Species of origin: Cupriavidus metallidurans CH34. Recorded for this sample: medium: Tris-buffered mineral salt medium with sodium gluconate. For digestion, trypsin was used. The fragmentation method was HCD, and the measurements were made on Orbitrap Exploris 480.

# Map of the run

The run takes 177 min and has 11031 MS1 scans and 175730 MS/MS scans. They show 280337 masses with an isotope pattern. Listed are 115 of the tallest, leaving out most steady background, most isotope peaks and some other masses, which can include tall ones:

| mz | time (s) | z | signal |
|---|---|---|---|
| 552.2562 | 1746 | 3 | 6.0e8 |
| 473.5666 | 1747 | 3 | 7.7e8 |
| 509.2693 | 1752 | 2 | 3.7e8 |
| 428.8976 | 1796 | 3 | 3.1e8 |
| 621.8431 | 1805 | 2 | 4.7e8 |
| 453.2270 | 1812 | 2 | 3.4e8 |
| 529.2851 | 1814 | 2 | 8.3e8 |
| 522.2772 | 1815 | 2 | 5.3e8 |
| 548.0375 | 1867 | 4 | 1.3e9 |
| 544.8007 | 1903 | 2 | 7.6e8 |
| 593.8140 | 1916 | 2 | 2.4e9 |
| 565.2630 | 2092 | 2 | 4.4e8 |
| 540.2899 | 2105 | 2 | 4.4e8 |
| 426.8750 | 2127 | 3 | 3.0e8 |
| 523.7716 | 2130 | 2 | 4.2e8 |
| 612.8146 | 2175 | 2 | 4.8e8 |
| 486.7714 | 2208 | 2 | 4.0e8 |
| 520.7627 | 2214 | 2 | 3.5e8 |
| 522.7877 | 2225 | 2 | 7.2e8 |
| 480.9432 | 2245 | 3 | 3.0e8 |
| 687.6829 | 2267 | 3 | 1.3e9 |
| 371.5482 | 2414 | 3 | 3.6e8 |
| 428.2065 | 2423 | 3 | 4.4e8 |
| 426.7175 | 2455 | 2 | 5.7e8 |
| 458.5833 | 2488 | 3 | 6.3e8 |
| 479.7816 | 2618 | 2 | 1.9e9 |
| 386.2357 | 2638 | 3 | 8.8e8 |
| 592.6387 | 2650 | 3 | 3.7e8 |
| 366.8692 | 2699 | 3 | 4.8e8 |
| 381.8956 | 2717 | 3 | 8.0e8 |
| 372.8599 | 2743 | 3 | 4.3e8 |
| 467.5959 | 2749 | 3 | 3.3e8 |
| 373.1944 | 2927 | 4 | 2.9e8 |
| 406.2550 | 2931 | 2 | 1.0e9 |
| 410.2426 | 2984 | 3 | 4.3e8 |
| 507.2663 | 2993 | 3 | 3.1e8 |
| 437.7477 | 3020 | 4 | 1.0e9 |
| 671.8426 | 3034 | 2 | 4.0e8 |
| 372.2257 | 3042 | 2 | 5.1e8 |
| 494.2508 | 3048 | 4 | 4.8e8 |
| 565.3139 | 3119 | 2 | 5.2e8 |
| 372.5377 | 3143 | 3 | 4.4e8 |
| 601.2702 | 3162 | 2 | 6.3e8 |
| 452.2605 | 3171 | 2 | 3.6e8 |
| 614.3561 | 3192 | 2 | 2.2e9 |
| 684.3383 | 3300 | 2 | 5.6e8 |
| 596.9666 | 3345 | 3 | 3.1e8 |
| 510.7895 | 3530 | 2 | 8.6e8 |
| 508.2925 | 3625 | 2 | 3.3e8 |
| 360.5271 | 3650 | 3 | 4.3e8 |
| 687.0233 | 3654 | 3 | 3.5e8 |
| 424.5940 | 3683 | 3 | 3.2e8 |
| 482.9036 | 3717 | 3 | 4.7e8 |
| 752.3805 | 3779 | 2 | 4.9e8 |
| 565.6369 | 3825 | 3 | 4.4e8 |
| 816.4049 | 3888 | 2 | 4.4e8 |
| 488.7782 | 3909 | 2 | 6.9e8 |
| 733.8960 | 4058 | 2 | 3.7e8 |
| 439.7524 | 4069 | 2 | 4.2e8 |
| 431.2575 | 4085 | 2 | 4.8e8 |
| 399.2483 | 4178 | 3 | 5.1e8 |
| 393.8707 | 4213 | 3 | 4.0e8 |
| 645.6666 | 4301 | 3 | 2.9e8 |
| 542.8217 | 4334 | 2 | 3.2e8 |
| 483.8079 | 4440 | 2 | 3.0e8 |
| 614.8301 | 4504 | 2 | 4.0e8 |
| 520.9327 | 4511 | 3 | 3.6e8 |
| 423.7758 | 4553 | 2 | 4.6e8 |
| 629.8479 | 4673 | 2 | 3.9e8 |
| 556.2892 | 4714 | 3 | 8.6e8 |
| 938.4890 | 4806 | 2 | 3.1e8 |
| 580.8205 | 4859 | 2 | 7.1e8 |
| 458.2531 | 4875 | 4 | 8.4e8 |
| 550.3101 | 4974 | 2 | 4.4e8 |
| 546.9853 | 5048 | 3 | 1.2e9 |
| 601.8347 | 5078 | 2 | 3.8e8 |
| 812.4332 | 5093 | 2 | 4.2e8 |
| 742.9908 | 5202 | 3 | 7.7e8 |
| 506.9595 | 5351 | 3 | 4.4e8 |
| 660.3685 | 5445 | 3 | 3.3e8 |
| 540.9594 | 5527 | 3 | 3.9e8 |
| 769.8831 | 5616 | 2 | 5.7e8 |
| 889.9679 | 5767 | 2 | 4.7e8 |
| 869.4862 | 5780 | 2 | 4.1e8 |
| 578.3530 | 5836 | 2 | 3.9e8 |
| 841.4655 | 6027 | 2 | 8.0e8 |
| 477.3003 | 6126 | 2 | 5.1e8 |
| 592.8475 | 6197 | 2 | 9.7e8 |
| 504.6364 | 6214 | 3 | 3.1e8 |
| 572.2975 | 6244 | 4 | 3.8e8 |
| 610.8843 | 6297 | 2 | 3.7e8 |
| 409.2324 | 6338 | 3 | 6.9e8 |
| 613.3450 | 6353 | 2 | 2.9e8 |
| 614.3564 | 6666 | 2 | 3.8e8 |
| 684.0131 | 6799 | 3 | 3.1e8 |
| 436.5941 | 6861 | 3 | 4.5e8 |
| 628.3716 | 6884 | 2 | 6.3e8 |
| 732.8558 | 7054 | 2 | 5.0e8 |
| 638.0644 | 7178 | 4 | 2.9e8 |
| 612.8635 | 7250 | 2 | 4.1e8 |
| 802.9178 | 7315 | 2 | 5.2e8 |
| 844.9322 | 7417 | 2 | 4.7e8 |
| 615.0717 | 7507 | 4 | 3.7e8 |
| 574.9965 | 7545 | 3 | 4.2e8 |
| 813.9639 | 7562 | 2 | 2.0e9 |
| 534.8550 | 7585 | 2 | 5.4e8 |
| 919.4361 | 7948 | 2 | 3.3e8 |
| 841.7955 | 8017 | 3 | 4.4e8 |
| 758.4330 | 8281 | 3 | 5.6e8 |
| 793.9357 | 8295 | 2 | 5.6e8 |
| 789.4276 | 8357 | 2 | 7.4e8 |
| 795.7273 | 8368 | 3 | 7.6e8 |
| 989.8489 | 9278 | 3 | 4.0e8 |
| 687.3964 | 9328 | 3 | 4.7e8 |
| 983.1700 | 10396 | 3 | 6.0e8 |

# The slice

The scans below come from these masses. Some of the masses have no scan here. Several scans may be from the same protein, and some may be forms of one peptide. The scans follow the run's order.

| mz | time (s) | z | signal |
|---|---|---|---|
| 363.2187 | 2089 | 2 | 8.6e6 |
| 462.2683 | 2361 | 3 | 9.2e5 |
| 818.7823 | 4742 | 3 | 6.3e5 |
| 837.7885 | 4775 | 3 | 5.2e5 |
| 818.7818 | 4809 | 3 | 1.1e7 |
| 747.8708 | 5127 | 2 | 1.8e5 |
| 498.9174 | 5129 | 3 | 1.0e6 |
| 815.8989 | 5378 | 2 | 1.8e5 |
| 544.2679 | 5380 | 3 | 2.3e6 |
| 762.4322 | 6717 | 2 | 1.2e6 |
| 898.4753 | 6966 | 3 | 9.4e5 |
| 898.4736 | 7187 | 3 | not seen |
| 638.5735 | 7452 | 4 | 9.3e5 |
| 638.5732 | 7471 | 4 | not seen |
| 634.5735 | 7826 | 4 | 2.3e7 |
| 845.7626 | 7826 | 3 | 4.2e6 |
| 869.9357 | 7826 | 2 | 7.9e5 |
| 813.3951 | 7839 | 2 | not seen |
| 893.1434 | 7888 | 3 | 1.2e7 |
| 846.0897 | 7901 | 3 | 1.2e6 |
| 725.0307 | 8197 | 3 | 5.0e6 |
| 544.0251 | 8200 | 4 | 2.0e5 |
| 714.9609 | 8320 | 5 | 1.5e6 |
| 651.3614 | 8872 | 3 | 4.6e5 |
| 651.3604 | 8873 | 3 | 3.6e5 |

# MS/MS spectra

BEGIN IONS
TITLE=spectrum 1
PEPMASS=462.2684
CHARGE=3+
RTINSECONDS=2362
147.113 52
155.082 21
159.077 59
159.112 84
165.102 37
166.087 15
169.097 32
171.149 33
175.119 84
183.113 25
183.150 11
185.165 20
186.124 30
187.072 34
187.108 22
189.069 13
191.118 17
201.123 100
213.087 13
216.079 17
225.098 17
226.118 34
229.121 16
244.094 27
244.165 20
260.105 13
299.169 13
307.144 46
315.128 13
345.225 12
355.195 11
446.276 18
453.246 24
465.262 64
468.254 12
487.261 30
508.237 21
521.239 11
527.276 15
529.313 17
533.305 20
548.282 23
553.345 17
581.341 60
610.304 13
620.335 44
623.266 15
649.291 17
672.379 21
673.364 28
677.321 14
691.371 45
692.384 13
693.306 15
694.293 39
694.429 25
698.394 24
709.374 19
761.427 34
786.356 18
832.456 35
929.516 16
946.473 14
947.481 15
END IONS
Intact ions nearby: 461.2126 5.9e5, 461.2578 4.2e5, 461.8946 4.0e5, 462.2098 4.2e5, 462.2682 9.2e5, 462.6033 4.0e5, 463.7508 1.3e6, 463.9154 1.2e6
First choice: KPGAGGLIASSTVAR, probability 0.99
Source protein: Extra-cytoplasmic Solute Receptor (bug, Q1LJB2)
Peaks accounted for: [(175.119, "y1"), (345.225, "y3"), (446.276, "y4"), (533.305, "y5"), (620.335, "y6"), (691.371, "y7"), (468.254, "b6"), (581.341, "b7"), (694.429, "b8"), (673.364, "y7-H2O"), (169.097, "b4-NH3^2+"), (226.118, "b6-NH3^2+"), (553.345, "a7"), (299.169, "int(AGGL)"), (453.246, "int(PGAGGL)")]

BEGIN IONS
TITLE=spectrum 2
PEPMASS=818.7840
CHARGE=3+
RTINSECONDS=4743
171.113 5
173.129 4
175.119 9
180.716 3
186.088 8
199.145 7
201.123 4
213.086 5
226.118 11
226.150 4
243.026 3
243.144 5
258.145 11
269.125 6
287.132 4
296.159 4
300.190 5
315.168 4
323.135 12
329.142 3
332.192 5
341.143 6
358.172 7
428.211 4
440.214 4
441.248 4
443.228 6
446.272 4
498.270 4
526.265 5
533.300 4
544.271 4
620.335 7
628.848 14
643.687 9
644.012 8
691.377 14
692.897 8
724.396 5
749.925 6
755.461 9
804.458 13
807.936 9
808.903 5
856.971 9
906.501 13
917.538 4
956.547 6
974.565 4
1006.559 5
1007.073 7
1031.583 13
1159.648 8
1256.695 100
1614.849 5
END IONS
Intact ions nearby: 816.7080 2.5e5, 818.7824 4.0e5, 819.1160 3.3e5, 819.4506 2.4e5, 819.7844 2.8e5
Relative to scan 1, the neutral mass is about 1069.55 Da heavier. The peaks in common include that scan's y1, y4, y5, y6 and y7.
First choice: SGLGQTVVVDNKPGAGGLIASSTVAR, probability 0.99
Source protein: Extra-cytoplasmic Solute Receptor (bug, Q1LJB2)
Peaks accounted for: [(175.119, "y1"), (446.272, "y4"), (533.300, "y5"), (620.335, "y6"), (691.377, "y7"), (804.458, "y8"), (917.538, "y9"), (974.565, "y10"), (1031.583, "y11"), (1159.648, "y13"), (1256.695, "y14"), (628.848, "y14^2+"), (692.897, "y15^2+"), (749.925, "y16^2+"), (856.971, "y18^2+"), (906.501, "y19^2+"), (1006.559, "y21^2+"), (258.145, "b3"), (315.168, "b4"), (443.228, "b5"), (544.271, "b6"), (956.547, "y10-H2O"), (526.265, "b6-H2O"), (724.396, "b8-H2O"), (171.113, "int(GL)"), (173.129, "int(TV-CO)"), (186.088, "int(GQ)"), (199.145, "int(VV)"), (201.123, "int(TV)"), (226.118, "int(PGA)"), (243.144, "int(NK)"), (269.125, "int(GQT-H2O)"), (287.132, "int(GQT)"), (300.190, "int(TVV)"), (358.172, "int(DNK)"), (428.211, "int(VVDN)")]

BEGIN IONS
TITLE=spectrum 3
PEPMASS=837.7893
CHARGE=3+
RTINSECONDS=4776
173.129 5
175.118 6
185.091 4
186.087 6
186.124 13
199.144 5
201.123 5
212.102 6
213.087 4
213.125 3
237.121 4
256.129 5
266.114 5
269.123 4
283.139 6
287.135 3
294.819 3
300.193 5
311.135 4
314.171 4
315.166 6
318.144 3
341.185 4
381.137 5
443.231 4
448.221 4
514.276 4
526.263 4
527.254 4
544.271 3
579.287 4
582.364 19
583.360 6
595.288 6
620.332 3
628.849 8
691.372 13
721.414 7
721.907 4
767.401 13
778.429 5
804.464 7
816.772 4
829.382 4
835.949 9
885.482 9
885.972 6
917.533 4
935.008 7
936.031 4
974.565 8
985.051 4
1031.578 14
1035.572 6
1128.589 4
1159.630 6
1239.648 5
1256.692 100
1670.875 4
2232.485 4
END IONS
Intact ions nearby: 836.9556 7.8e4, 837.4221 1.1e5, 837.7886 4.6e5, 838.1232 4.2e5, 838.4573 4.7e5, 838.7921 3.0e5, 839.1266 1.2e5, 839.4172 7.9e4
Relative to scan 2, the neutral mass is about 57.02 Da heavier. Recurring here: that scan's y7, y8, y9, y10, y11, y13, y14 and y14^2+. Moved by the same mass, divided by the ion's charge: scan 2's y15^2+ to 721.414, y16^2+ to 778.429, y18^2+ to 885.482, y19^2+ to 935.008.
First choice: SGLGQTVVVDNK(+57.02)PGAGGLIASSTVAR, probability 0.90
Source protein: Extra-cytoplasmic Solute Receptor (bug, Q1LJB2)
Peaks accounted for: [(175.118, "y1"), (620.332, "y6"), (691.372, "y7"), (804.464, "y8"), (917.533, "y9"), (974.565, "y10"), (1031.578, "y11"), (1159.630, "y13"), (1256.692, "y14"), (628.849, "y14^2+"), (721.414, "y15^2+"), (778.429, "y16^2+"), (1670.875, "y17"), (835.949, "y17^2+"), (885.482, "y18^2+"), (935.008, "y19^2+"), (315.166, "b4"), (443.231, "b5"), (544.271, "b6"), (1239.648, "y14-NH3"), (526.263, "b6-H2O"), (527.254, "b6-NH3"), (173.129, "int(TV-CO)"), (186.087, "int(GQ)"), (199.144, "int(VV)"), (201.123, "int(TV)"), (269.123, "int(GQT-H2O)"), (283.139, "int(PGAG)"), (287.135, "int(GQT)"), (300.193, "int(TVV)"), (314.171, "int(VVD)")]

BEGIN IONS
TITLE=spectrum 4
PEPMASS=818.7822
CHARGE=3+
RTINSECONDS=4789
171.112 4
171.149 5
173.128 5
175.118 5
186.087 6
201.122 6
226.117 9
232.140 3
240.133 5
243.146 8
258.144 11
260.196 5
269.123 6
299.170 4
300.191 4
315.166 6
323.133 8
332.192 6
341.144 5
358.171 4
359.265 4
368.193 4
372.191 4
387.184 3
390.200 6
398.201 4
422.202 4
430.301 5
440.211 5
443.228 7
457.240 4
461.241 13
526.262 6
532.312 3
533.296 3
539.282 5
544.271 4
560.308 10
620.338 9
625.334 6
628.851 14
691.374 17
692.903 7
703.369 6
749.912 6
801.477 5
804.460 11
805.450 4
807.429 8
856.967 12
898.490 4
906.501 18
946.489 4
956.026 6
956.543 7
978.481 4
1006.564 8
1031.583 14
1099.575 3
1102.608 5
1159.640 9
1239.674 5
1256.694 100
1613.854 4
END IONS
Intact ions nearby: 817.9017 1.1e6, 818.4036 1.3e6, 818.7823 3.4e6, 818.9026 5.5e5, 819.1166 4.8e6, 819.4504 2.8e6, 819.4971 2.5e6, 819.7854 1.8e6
Same precursor as scan 2. Recurring here: that scan's y13, y14, y14^2+, y15^2+, y16^2+, y18^2+, y19^2+ and y21^2+.
First choice: SGLGQTVVVDNKPGAGGLIASSTVAR, probability 0.99
Source protein: Extra-cytoplasmic Solute Receptor (bug, Q1LJB2)
Peaks accounted for: [(175.118, "y1"), (533.296, "y5"), (620.338, "y6"), (691.374, "y7"), (804.460, "y8"), (1031.583, "y11"), (1102.608, "y12"), (1159.640, "y13"), (1256.694, "y14"), (628.851, "y14^2+"), (692.903, "y15^2+"), (749.912, "y16^2+"), (1613.854, "y17"), (807.429, "y17^2+"), (856.967, "y18^2+"), (906.501, "y19^2+"), (956.026, "y20^2+"), (1006.564, "y21^2+"), (258.144, "b3"), (315.166, "b4"), (443.228, "b5"), (544.271, "b6"), (956.543, "y10-H2O"), (1239.674, "y14-NH3"), (240.133, "b3-H2O"), (526.262, "b6-H2O"), (625.334, "b7-H2O"), (703.369, "b15-H2O^2+"), (171.112, "int(GL)"), (173.128, "int(TV-CO)"), (186.087, "int(GQ)"), (201.122, "int(TV)"), (226.117, "int(PGA)"), (243.146, "int(NK)"), (299.170, "int(LGQ)"), (300.191, "int(TVV)"), (358.171, "int(DNK)"), (457.240, "int(VDNK)")]

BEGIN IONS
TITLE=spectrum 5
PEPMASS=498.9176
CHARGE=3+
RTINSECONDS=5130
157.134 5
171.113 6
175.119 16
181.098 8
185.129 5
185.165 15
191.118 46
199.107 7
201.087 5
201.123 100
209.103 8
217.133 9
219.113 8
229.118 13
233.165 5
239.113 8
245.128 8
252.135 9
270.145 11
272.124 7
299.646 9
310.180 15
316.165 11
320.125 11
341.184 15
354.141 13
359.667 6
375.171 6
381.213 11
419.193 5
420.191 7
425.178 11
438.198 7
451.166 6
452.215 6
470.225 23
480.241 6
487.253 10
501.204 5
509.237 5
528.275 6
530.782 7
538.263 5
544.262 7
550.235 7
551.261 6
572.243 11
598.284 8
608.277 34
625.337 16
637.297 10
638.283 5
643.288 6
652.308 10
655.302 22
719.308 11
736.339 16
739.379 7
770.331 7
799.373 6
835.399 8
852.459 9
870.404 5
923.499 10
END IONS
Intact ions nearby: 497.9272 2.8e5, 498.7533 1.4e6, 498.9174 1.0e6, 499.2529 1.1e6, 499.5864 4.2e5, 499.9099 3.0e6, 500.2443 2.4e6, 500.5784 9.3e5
First choice: AFDTHAINPFAYK, probability 0.99
Source protein: Extra-cytoplasmic Solute Receptor (bug, Q1LJB2)
Peaks accounted for: [(310.180, "y2"), (381.213, "y3"), (528.275, "y4"), (625.337, "y5"), (739.379, "y6"), (852.459, "y7"), (923.499, "y8"), (530.782, "y9^2+"), (219.113, "b2"), (572.243, "b5"), (643.288, "b6"), (870.404, "b8"), (191.118, "a2"), (316.165, "int(PFA)"), (354.141, "int(DTH)"), (425.178, "int(DTHA)")]

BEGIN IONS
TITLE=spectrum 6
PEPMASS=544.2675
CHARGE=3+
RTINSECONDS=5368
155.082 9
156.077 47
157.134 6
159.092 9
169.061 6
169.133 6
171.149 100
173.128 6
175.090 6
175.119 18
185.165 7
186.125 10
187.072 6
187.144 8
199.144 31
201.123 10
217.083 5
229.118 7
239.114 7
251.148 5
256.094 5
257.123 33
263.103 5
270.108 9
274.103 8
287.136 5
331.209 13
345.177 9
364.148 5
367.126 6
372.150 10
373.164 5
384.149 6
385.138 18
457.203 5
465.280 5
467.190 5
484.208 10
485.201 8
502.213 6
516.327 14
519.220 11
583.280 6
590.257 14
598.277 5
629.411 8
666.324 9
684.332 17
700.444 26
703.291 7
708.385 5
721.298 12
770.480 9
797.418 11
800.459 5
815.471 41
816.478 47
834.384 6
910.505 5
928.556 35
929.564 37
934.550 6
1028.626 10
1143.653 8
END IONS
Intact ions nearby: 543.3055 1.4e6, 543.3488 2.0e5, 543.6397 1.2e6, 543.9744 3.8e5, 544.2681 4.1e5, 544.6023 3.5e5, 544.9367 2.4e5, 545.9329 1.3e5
First choice: AKPDGNTLLMAFDTH, probability 0.99
Source protein: Extra-cytoplasmic Solute Receptor (bug, Q1LJB2)
Peaks accounted for: [(156.077, "y1"), (257.123, "y2"), (372.150, "y3"), (519.220, "y4"), (590.257, "y5"), (721.298, "y6"), (834.384, "y7"), (583.280, "b6"), (684.332, "b7"), (797.418, "b8"), (910.505, "b9"), (239.114, "y2-H2O"), (703.291, "y6-H2O"), (666.324, "b7-H2O"), (270.108, "int(PDG)"), (364.148, "int(FDT)"), (384.149, "int(PDGN)"), (485.201, "int(PDGNT)")]

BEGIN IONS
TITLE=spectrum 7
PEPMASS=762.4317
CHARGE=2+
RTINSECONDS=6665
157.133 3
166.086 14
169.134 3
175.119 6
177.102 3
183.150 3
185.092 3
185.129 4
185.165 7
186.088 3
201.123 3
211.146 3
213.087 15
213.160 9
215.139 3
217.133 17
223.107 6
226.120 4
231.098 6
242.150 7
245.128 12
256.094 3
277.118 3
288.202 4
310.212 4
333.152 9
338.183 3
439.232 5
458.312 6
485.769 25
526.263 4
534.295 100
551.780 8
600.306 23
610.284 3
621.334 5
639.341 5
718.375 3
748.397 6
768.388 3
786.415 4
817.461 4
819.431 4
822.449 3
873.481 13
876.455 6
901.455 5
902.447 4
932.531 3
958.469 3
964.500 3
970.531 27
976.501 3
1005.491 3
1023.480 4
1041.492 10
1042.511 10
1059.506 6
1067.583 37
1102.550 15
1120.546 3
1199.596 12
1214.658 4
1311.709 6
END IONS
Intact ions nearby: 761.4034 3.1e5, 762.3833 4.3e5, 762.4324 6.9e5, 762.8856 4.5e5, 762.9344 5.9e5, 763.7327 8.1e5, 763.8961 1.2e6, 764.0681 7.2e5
First choice: VLPFPPGGSVDIVAR, probability 0.99
Source protein: Extra-cytoplasmic Solute Receptor (bug, Q1LJB2)
Peaks accounted for: [(175.119, "y1"), (458.312, "y4"), (873.481, "y9"), (970.531, "y10"), (485.769, "y10^2+"), (1067.583, "y11"), (534.295, "y11^2+"), (1214.658, "y12"), (1311.709, "y13"), (213.160, "b2"), (310.212, "b3"), (185.165, "a2"), (183.150, "int(LP-CO)"), (211.146, "int(LP)"), (217.133, "int(PF-CO)"), (245.128, "int(PF)"), (439.232, "int(PFPP)")]

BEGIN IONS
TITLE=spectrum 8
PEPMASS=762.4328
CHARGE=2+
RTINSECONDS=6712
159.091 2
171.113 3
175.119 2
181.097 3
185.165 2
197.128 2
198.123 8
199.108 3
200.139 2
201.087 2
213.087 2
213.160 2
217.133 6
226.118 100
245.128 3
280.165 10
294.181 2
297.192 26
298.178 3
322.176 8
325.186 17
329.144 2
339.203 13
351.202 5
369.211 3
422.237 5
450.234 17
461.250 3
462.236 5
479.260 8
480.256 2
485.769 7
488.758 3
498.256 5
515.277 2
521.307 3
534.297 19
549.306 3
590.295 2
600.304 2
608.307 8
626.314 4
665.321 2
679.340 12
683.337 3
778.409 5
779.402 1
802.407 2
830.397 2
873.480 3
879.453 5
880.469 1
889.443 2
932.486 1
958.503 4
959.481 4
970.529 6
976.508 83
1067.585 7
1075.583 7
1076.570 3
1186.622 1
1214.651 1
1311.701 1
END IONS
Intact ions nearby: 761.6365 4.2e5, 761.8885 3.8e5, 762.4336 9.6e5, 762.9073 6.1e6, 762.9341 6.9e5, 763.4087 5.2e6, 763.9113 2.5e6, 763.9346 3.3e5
The same precursor as scan 7. Recurring here: scan 7's y1, y9, y10, y10^2+, y11, y11^2+, y12 and y13.
First choice: VLPFPPGGSVDIVAR, probability 0.90
Source protein: Extra-cytoplasmic Solute Receptor (bug, Q1LJB2)
Peaks accounted for: [(175.119, "y1"), (873.480, "y9"), (970.529, "y10"), (485.769, "y10^2+"), (1067.585, "y11"), (534.297, "y11^2+"), (1214.651, "y12"), (1311.701, "y13"), (213.160, "b2"), (185.165, "a2")]

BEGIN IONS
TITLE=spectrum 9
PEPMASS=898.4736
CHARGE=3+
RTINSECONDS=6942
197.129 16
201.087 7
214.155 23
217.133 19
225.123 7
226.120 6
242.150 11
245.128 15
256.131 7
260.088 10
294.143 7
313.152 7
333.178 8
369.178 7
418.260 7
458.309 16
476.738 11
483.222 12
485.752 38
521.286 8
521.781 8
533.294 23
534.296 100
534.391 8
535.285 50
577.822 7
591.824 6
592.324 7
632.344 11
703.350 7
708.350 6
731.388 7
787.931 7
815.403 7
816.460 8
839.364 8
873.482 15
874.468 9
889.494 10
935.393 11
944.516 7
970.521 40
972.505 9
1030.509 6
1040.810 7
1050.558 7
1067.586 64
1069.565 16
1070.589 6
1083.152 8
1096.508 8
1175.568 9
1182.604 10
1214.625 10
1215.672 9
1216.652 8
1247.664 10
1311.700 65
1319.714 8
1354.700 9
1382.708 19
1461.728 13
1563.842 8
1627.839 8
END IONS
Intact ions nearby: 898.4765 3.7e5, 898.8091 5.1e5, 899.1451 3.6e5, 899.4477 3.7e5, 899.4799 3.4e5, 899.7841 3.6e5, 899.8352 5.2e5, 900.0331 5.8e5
Relative to scan 8, this peptide measures about 1169.55 Da heavier. Recurring here: scan 8's y9, y10, y11, y11^2+ and y13. Moved by the same mass: scan 8's b2 to 1382.708 (b14 here).
First choice: AEPASGGRPISM(+15.99)VLPFPPGGSVDIVAR, probability 0.90
Source protein: Extra-cytoplasmic Solute Receptor (bug, Q1LJB2)
Peaks accounted for: [(458.309, "y4"), (816.460, "y8"), (873.482, "y9"), (970.521, "y10"), (1067.586, "y11"), (534.296, "y11^2+"), (1311.700, "y13"), (201.087, "b2"), (369.178, "b4"), (1382.708, "b14"), (1050.558, "y11-NH3"), (708.350, "b8-H2O"), (731.388, "b15-H2O^2+"), (217.133, "int(PF-CO)"), (245.128, "int(PF)"), (256.131, "int(PAS)"), (313.152, "int(PASG)")]

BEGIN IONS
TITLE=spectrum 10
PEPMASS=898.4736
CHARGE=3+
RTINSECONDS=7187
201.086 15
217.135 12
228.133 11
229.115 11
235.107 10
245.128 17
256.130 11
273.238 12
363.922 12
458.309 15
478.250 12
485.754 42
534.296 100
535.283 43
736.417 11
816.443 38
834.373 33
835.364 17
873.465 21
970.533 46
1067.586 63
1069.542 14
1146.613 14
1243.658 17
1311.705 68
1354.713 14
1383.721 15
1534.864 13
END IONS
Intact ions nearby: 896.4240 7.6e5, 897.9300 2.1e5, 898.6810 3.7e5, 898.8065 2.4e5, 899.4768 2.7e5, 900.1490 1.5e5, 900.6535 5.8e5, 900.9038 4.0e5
The same precursor as scan 9, but 4 min later. Shared peaks include scan 9's b2, y4, y10, y11, y11^2+ and y13.
First choice: AEPASGGRPISM(+15.99)VLPFPPGGSVDIVAR, probability 0.90
Source protein: Extra-cytoplasmic Solute Receptor (bug, Q1LJB2)
Peaks accounted for: [(458.309, "y4"), (970.533, "y10"), (1067.586, "y11"), (534.296, "y11^2+"), (1311.705, "y13"), (201.086, "b2"), (217.135, "int(PF-CO)"), (245.128, "int(PF)"), (256.130, "int(PAS)")]

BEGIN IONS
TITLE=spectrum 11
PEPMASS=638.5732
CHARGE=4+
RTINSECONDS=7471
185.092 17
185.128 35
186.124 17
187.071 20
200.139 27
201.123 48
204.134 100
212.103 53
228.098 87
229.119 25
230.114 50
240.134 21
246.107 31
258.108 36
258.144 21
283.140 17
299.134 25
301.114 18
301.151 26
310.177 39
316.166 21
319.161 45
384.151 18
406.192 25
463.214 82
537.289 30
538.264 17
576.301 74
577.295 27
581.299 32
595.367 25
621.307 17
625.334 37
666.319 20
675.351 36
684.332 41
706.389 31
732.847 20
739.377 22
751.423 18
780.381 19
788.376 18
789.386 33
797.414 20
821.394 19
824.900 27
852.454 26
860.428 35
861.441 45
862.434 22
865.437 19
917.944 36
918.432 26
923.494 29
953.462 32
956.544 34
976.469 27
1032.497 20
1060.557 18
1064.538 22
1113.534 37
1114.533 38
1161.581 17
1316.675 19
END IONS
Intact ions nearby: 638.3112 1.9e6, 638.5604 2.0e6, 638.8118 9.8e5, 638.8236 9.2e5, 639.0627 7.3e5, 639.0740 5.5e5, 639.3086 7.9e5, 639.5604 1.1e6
Relative to scan 5, the neutral mass is about 1056.53 Da heavier. The peaks in common include that scan's y2, y5, y6, y7 and y8.
First choice: AKPDGNTLLM(+15.99)AFDTHAINPFAYK, probability 0.99
Source protein: Extra-cytoplasmic Solute Receptor (bug, Q1LJB2)
Peaks accounted for: [(310.177, "y2"), (625.334, "y5"), (739.377, "y6"), (852.454, "y7"), (923.494, "y8"), (1060.557, "y9"), (821.394, "y14^2+"), (200.139, "b2"), (684.332, "b7"), (797.414, "b8"), (789.386, "y14-CH4SO^2+"), (283.140, "b6-H2O^2+"), (666.319, "b7-H2O"), (780.381, "b8-NH3")]

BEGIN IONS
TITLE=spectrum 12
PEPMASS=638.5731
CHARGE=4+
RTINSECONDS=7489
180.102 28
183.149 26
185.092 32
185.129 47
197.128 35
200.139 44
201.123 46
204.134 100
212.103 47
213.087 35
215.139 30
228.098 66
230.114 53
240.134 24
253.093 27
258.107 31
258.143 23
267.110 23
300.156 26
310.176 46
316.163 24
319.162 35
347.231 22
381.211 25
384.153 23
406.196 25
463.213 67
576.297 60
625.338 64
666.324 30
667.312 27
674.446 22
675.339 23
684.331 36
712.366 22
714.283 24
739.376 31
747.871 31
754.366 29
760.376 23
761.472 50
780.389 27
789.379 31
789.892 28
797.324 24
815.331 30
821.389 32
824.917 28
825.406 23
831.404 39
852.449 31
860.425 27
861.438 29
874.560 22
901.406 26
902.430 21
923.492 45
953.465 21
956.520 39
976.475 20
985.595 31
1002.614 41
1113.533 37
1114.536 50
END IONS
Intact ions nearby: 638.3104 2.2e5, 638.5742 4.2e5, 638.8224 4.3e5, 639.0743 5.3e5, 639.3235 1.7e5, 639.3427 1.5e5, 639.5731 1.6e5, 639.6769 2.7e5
Same precursor as scan 11 and at about the same time. The peaks in common include that scan's b2, b7, y2, y5, y6, y7, y8 and y14^2+.
First choice: AKPDGNTLLM(+15.99)AFDTHAINPFAYK, probability 0.99
Source protein: Extra-cytoplasmic Solute Receptor (bug, Q1LJB2)
Peaks accounted for: [(310.176, "y2"), (381.211, "y3"), (625.338, "y5"), (739.376, "y6"), (852.449, "y7"), (923.492, "y8"), (747.871, "y13^2+"), (821.389, "y14^2+"), (200.139, "b2"), (684.331, "b7"), (675.339, "b19^3+"), (976.475, "y17-NH3^2+"), (666.324, "b7-H2O"), (667.312, "b7-NH3"), (780.389, "b8-NH3"), (316.163, "int(PFA)"), (384.153, "int(PDGN)")]

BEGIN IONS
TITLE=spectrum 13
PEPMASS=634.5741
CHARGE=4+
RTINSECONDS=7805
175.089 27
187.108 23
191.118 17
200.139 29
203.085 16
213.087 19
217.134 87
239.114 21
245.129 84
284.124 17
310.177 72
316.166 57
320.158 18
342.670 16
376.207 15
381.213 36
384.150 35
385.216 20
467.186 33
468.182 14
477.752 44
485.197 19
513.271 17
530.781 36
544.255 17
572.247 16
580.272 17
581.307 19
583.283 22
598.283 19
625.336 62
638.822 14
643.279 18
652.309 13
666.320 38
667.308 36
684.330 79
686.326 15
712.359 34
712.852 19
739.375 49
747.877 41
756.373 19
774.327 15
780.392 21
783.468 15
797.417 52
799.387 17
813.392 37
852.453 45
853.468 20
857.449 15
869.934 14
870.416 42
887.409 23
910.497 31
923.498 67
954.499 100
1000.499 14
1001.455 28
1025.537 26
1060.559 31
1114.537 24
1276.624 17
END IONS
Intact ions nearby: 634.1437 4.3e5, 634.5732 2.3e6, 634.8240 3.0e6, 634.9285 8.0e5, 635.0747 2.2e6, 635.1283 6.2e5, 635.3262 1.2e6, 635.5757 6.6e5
Relative to scan 12, the neutral mass is about 16.00 Da lighter. Recurring here: scan 12's b7, y2, y3, y5, y6, y7, y8 and y13^2+. Moved by the same mass, divided by the ion's charge: scan 12's y14^2+ to 813.392.
First choice: AKPDGNTLLMAFDTHAINPFAYK, probability 0.99
Source protein: Extra-cytoplasmic Solute Receptor (bug, Q1LJB2)
Peaks accounted for: [(310.177, "y2"), (381.213, "y3"), (625.336, "y5"), (739.375, "y6"), (852.453, "y7"), (923.498, "y8"), (1060.559, "y9"), (530.781, "y9^2+"), (581.307, "y10^2+"), (1276.624, "y11"), (638.822, "y11^2+"), (712.359, "y12^2+"), (747.877, "y13^2+"), (813.392, "y14^2+"), (869.934, "y15^2+"), (200.139, "b2"), (583.283, "b6"), (684.330, "b7"), (342.670, "b7^2+"), (797.417, "b8"), (910.497, "b9"), (666.320, "b7-H2O"), (667.308, "b7-NH3"), (780.392, "b8-NH3"), (175.089, "int(MA-CO)"), (203.085, "int(MA)"), (213.087, "int(PD)"), (217.134, "int(PF-CO)"), (239.114, "int(TH)"), (245.129, "int(PF)"), (316.166, "int(PFA)"), (384.150, "int(PDGN)"), (485.197, "int(PDGNT)"), (598.283, "int(PDGNTL)")]

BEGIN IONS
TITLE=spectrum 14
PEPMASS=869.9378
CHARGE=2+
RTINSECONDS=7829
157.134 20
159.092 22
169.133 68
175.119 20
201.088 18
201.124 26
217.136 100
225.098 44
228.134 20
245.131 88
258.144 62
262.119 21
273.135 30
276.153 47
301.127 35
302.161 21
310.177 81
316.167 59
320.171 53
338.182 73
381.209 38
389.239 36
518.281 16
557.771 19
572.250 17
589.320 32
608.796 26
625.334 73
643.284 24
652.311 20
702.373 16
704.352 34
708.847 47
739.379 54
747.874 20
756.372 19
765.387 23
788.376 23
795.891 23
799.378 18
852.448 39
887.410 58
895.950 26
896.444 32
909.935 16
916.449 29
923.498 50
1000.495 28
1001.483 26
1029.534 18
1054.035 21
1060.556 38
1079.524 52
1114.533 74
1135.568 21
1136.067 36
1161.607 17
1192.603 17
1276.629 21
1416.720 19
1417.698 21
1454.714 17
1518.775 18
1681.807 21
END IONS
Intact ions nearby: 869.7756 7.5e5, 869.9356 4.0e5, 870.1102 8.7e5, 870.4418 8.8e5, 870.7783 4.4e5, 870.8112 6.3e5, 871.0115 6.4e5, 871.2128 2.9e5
Relative to scan 5, the neutral mass is about 244.13 Da heavier. Recurring here: that scan's y2, y3, y5, y6, y7 and y8. Moved by the same mass: scan 5's b6 to 887.410 (b8 here), b8 to 1114.533 (b10 here).
First choice: LMAFDTHAINPFAYK, probability 0.99
Source protein: Extra-cytoplasmic Solute Receptor (bug, Q1LJB2)
Peaks accounted for: [(310.177, "y2"), (381.209, "y3"), (625.334, "y5"), (739.379, "y6"), (852.448, "y7"), (923.498, "y8"), (1060.556, "y9"), (1161.607, "y10"), (1276.629, "y11"), (747.874, "y13^2+"), (245.131, "b2"), (316.167, "b3"), (887.410, "b8"), (1000.495, "b9"), (1114.533, "b10"), (557.771, "b10^2+"), (788.376, "b14-NH3^2+"), (217.136, "a2"), (228.134, "int(IN)")]

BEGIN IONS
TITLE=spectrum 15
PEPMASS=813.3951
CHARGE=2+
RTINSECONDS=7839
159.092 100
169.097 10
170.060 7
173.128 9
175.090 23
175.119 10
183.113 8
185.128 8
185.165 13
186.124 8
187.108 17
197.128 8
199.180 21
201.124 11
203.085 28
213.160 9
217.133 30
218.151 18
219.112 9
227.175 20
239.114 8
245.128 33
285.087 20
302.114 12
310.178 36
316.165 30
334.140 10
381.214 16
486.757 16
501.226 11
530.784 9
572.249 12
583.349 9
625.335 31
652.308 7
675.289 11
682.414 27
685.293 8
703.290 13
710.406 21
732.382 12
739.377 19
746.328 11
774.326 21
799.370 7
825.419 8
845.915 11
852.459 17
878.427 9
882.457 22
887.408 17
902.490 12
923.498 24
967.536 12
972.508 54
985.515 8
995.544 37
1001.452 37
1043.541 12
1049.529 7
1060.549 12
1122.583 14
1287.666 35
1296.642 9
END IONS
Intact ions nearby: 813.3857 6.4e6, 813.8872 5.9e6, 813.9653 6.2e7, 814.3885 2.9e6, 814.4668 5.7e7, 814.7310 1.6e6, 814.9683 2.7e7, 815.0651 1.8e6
Relative to scan 14, this peptide measures about 113.09 Da lighter. The peaks in common include that scan's y2, y3, y5, y6, y7, y8 and y9. Shifted by that mass, divided by the ion's charge: scan 14's b3 to 203.085 (b2 here), b8 to 774.326 (b7 here), b9 to 887.408 (b8 here), b10 to 1001.452 (b9 here), b10^2+ to 501.226 (b9^2+ here).
First choice: MAFDTHAINPFAYK, probability 0.99
Source protein: Extra-cytoplasmic Solute Receptor (bug, Q1LJB2)
Peaks accounted for: [(310.178, "y2"), (381.214, "y3"), (625.335, "y5"), (739.377, "y6"), (852.459, "y7"), (923.498, "y8"), (1060.549, "y9"), (530.784, "y9^2+"), (203.085, "b2"), (703.290, "b6"), (774.326, "b7"), (887.408, "b8"), (1001.452, "b9"), (501.226, "b9^2+"), (1043.541, "y9-NH3"), (175.090, "a2"), (675.289, "a6"), (746.328, "a7"), (316.165, "int(PFA)"), (334.140, "int(AFD)")]

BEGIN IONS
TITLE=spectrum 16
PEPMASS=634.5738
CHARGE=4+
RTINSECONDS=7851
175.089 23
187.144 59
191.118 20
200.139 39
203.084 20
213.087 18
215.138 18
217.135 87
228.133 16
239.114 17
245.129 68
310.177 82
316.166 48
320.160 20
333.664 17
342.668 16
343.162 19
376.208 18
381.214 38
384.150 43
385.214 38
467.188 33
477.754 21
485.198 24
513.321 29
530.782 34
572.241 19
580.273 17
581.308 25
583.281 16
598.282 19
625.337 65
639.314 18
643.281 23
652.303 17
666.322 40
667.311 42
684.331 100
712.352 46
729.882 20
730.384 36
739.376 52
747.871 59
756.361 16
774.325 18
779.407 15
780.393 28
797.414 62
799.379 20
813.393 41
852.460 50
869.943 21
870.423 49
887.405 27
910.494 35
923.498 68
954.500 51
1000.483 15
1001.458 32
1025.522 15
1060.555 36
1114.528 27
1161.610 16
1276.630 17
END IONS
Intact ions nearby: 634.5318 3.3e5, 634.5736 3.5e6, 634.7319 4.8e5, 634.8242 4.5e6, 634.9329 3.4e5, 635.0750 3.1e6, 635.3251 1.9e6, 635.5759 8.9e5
Same precursor as scan 13. The peaks in common include scan 13's y8, y9, y9^2+, y10^2+, y11, y12^2+, y13^2+ and y14^2+.
First choice: AKPDGNTLLMAFDTHAINPFAYK, probability 0.99
Source protein: Extra-cytoplasmic Solute Receptor (bug, Q1LJB2)
Peaks accounted for: [(310.177, "y2"), (381.214, "y3"), (625.337, "y5"), (739.376, "y6"), (852.460, "y7"), (923.498, "y8"), (1060.555, "y9"), (530.782, "y9^2+"), (1161.610, "y10"), (581.308, "y10^2+"), (1276.630, "y11"), (712.352, "y12^2+"), (747.871, "y13^2+"), (813.393, "y14^2+"), (200.139, "b2"), (583.281, "b6"), (684.331, "b7"), (342.668, "b7^2+"), (797.414, "b8"), (910.494, "b9"), (666.322, "b7-H2O"), (333.664, "b7-H2O^2+"), (779.407, "b8-H2O"), (780.393, "b8-NH3"), (175.089, "int(MA-CO)"), (187.144, "int(TL-CO)"), (203.084, "int(MA)"), (213.087, "int(PD)"), (215.138, "int(TL)"), (217.135, "int(LM-CO)"), (228.133, "int(IN)"), (239.114, "int(TH)"), (245.129, "int(LM)"), (316.166, "int(LMA)"), (384.150, "int(PDGN)"), (485.198, "int(PDGNT)"), (598.282, "int(PDGNTL)")]

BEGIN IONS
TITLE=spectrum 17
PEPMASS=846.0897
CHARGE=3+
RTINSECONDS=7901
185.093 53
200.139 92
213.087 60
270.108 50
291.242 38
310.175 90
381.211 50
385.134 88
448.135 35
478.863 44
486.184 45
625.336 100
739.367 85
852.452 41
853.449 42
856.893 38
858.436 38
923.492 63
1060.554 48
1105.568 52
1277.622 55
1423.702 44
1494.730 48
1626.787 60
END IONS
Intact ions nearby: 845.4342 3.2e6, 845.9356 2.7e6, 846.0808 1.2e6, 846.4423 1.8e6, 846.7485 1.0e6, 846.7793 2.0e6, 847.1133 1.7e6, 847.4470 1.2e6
Against scan 13, the neutral mass is about 0.98 Da heavier. Recurring here: that scan's b2, y2, y3, y5, y6, y7, y8 and y9.
First choice: AKPDGN(+0.98)TLLMAFDTHAINPFAYK, probability 0.90
Source protein: Extra-cytoplasmic Solute Receptor (bug, Q1LJB2)
Peaks accounted for: [(310.175, "y2"), (381.211, "y3"), (625.336, "y5"), (739.367, "y6"), (852.452, "y7"), (923.492, "y8"), (1060.554, "y9"), (1423.702, "y12"), (1494.730, "y13"), (200.139, "b2"), (185.093, "int(PD-CO)"), (213.087, "int(PD)"), (270.108, "int(PDG)"), (385.134, "int(PDGN(+0.98))"), (486.184, "int(PDGN(+0.98)T)"), (853.449, "y7 isotope")]

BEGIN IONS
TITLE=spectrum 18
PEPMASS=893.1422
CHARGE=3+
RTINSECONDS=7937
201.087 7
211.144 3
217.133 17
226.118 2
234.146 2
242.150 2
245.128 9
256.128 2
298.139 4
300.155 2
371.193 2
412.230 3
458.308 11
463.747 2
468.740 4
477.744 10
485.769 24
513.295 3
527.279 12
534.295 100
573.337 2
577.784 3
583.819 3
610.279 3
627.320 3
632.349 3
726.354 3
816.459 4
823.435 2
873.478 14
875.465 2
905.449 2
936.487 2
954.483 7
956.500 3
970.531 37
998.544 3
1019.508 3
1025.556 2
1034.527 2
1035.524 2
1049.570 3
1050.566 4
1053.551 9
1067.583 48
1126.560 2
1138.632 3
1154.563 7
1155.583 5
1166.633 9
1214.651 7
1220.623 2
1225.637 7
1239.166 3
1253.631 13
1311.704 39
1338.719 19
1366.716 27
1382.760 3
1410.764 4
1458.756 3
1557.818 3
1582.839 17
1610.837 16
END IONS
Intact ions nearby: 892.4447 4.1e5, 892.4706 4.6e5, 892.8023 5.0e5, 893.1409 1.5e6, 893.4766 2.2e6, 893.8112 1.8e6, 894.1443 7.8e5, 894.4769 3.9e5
Relative to scan 9, the neutral mass is about 15.99 Da lighter. The peaks in common include scan 9's b2, y4, y8, y9, y10, y11, y11^2+ and y13. Shifted by that mass: scan 9's b14 to 1366.716.
First choice: AEPASGGRPISMVLPFPPGGSVDIVAR, probability 0.99
Source protein: Extra-cytoplasmic Solute Receptor (bug, Q1LJB2)
Peaks accounted for: [(458.308, "y4"), (573.337, "y5"), (816.459, "y8"), (873.478, "y9"), (970.531, "y10"), (485.769, "y10^2+"), (1067.583, "y11"), (534.295, "y11^2+"), (1214.651, "y12"), (1311.704, "y13"), (1239.166, "y25^2+"), (201.087, "b2"), (298.139, "b3"), (726.354, "b8"), (936.487, "b10"), (1154.563, "b12"), (577.784, "b12^2+"), (1253.631, "b13"), (627.320, "b13^2+"), (1366.716, "b14"), (1610.837, "b16"), (1049.570, "y11-H2O"), (1050.566, "y11-NH3"), (1126.560, "a12"), (1225.637, "a13"), (1338.719, "a14"), (1582.839, "a16"), (211.144, "int(PI)"), (217.133, "int(PF-CO)"), (245.128, "int(PF)"), (256.128, "int(PAS)")]

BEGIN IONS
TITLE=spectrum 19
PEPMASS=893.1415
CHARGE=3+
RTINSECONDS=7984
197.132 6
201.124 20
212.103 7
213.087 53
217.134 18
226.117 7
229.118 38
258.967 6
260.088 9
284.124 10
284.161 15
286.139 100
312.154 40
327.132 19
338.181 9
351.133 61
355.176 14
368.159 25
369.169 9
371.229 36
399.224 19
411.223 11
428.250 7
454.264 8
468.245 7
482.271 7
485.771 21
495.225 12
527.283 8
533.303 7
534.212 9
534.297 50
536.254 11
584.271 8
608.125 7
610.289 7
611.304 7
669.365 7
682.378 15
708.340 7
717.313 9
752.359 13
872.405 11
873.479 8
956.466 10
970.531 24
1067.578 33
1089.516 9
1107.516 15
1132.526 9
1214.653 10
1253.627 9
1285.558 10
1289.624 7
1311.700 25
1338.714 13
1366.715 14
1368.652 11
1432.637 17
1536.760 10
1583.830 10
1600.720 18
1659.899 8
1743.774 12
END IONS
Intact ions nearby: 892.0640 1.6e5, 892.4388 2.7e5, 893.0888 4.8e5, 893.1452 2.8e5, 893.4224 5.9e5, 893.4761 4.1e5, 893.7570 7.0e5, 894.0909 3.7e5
The same precursor as scan 18. Recurring here: scan 18's b14, y9, y10, y10^2+, y11, y11^2+, y12 and y13.
First choice: AEPASGGRPISMVLPFPPGGSVDIVAR, probability 0.60
Source protein: Extra-cytoplasmic Solute Receptor (bug, Q1LJB2), if the peptide is right
Peaks accounted for: [(873.479, "y9"), (970.531, "y10"), (485.771, "y10^2+"), (1067.578, "y11"), (534.297, "y11^2+"), (1214.653, "y12"), (1311.700, "y13"), (1253.627, "b13"), (1366.715, "b14"), (495.225, "b6-H2O"), (708.340, "b8-H2O"), (1338.714, "a14"), (212.103, "int(PGG)"), (399.224, "int(DIVA)")]

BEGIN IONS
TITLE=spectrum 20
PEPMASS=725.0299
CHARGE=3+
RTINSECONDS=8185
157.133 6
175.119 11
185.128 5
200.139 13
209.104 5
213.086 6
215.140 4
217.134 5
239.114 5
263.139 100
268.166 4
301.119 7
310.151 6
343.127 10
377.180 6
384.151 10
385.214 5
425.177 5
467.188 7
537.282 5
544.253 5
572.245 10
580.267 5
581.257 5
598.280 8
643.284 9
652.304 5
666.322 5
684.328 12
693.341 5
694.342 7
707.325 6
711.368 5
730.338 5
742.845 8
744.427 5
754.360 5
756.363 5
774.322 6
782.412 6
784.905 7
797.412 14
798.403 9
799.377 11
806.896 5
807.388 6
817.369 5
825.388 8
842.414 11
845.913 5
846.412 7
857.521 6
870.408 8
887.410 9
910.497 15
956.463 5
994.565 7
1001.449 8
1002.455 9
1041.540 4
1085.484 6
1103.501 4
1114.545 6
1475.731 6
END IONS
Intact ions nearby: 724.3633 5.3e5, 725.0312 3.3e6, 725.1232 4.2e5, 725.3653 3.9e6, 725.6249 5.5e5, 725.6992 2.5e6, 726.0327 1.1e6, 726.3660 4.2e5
Against scan 16, this peptide measures about 362.20 Da lighter. Recurring here: that scan's b2, b7, b8 and b9. Shifted by that mass: scan 16's y5 to 263.139 (y2 here), y6 to 377.180 (y3 here).
First choice: AKPDGNTLLMAFDTHAINPF, probability 0.99
Source protein: Extra-cytoplasmic Solute Receptor (bug, Q1LJB2)
Peaks accounted for: [(263.139, "y2"), (377.180, "y3"), (200.139, "b2"), (684.328, "b7"), (797.412, "b8"), (910.497, "b9"), (1041.540, "b10"), (1475.731, "b14"), (806.896, "b15^2+"), (842.414, "b16^2+"), (1114.545, "y10-H2O"), (666.322, "b7-H2O"), (310.151, "int(THA)"), (384.151, "int(PDGN)"), (425.177, "int(DTHA)"), (598.280, "int(PDGNTL)")]

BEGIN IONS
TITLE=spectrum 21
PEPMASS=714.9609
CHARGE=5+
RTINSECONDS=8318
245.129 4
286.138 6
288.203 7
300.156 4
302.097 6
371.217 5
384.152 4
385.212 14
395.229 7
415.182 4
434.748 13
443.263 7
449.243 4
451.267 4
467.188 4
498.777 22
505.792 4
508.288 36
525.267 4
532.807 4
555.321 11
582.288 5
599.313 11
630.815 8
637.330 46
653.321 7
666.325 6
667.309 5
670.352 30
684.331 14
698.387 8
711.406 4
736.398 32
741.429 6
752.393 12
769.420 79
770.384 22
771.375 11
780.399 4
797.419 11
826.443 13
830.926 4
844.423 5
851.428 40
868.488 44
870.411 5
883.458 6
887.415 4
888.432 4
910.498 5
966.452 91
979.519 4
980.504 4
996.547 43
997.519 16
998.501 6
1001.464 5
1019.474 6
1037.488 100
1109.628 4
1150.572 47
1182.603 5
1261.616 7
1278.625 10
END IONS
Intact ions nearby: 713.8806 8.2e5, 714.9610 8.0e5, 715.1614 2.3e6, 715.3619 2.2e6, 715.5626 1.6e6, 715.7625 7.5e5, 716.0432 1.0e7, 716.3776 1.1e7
First choice: AKPDGNTLLMAFDTHAINPFAYK(+57.02)NLPYDTFK, probability 0.35
Source protein: Extra-cytoplasmic Solute Receptor (bug, Q1LJB2), if the peptide is right
Peaks accounted for: [(395.229, "y3"), (770.384, "y6"), (883.458, "y7"), (1182.603, "y9"), (830.926, "y13^2+"), (771.375, "y19^3+"), (684.331, "b7"), (797.419, "b8"), (910.498, "b9"), (666.325, "b7-H2O"), (667.309, "b7-NH3"), (780.399, "b8-NH3"), (1278.625, "b23-H2O^2+"), (769.420, "a8")]

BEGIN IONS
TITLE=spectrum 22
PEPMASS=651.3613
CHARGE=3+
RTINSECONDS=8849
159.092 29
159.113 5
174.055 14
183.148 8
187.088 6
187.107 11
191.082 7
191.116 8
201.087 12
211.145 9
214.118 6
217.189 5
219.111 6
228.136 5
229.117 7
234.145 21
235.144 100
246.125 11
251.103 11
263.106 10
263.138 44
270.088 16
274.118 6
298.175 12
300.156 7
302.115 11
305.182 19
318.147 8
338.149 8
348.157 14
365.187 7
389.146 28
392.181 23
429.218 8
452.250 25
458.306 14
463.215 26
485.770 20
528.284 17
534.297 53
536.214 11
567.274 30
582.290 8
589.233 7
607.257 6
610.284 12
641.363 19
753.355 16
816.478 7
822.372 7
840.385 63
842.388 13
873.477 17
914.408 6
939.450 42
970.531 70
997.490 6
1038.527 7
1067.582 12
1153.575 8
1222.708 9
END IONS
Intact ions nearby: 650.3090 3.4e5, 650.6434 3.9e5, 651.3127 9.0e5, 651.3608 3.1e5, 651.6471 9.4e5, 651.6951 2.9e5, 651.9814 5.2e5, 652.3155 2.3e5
Relative to scan 8, this peptide measures about 428.21 Da heavier. Recurring here: scan 8's y9, y10, y10^2+, y11 and y11^2+. Shifted by that mass: scan 8's b2 to 641.363 (b6 here).
First choice: PISMVLPFPPGGSVDIVAR, probability 0.99
Source protein: Extra-cytoplasmic Solute Receptor (bug, Q1LJB2)
Peaks accounted for: [(458.306, "y4"), (873.477, "y9"), (970.531, "y10"), (485.770, "y10^2+"), (1067.582, "y11"), (534.297, "y11^2+"), (211.145, "b2"), (298.175, "b3"), (429.218, "b4"), (528.284, "b5"), (641.363, "b6"), (183.148, "a2"), (318.147, "int(SMV)")]

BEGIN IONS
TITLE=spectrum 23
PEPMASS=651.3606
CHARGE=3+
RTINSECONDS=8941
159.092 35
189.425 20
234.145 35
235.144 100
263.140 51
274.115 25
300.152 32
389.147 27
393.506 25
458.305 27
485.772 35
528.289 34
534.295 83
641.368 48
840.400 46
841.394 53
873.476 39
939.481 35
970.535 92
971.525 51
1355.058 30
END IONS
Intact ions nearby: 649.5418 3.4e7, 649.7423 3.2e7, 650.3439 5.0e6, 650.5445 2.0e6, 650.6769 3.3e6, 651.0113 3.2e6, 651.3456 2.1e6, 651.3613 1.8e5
The same precursor as scan 22, but 2 min later. The peaks in common include that scan's b5, b6, y4, y9, y10, y10^2+ and y11^2+.
First choice: PISMVLPFPPGGSVDIVAR, probability 0.90
Source protein: Extra-cytoplasmic Solute Receptor (bug, Q1LJB2)
Peaks accounted for: [(458.305, "y4"), (873.476, "y9"), (970.535, "y10"), (485.772, "y10^2+"), (534.295, "y11^2+"), (528.289, "b5"), (641.368, "b6")]

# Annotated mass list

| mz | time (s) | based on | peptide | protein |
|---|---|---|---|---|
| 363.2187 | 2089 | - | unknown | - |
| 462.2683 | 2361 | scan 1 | KPGAGGLIASSTVAR | bug |
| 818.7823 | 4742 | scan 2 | SGLGQTVVVDNKPGAGGLIASSTVAR | bug |
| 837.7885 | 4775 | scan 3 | SGLGQTVVVDNK(+57.02)PGAGGLIASSTVAR | bug |
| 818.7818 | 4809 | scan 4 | SGLGQTVVVDNKPGAGGLIASSTVAR | bug |
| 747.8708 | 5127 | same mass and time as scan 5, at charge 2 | AFDTHAINPFAYK | bug |
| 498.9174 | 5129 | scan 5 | AFDTHAINPFAYK | bug |
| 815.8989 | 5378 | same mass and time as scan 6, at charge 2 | AKPDGNTLLMAFDTH | bug |
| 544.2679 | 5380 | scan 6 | AKPDGNTLLMAFDTH | bug |
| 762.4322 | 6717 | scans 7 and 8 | VLPFPPGGSVDIVAR | bug |
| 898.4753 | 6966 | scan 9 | AEPASGGRPISM(+15.99)VLPFPPGGSVDIVAR | bug |
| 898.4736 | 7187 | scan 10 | AEPASGGRPISM(+15.99)VLPFPPGGSVDIVAR | bug |
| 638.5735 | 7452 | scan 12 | AKPDGNTLLM(+15.99)AFDTHAINPFAYK | bug |
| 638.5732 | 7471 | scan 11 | AKPDGNTLLM(+15.99)AFDTHAINPFAYK | bug |
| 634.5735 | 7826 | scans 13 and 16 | AKPDGNTLLMAFDTHAINPFAYK | bug |
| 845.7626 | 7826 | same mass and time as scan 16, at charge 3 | AKPDGNTLLMAFDTHAINPFAYK | bug |
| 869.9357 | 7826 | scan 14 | LMAFDTHAINPFAYK | bug |
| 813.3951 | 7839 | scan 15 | MAFDTHAINPFAYK | bug |
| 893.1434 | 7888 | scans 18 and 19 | AEPASGGRPISMVLPFPPGGSVDIVAR | bug |
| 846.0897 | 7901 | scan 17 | AKPDGN(+0.98)TLLMAFDTHAINPFAYK | bug |
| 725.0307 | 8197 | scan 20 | AKPDGNTLLMAFDTHAINPF | bug |
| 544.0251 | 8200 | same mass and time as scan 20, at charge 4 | AKPDGNTLLMAFDTHAINPF | bug |
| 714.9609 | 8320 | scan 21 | AKPDGNTLLMAFDTHAINPFAYK(+57.02)NLPYDTFK (only a guess) | bug, if the peptide is right |
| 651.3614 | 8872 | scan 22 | PISMVLPFPPGGSVDIVAR | bug |
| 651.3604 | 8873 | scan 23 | PISMVLPFPPGGSVDIVAR | bug |

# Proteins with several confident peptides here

- Scans 1, 2, 3, 4, 5, 6, 7, 8, 9, 10, 11, 12, 13, 14, 15, 16, 17, 18, 20, 22 and 23: 11 peptides of Extra-cytoplasmic Solute Receptor (bug, Q1LJB2). These scans cover residues 34-60 and 68-116 of its 334 residues. Scans 19 and 21 may belong here too.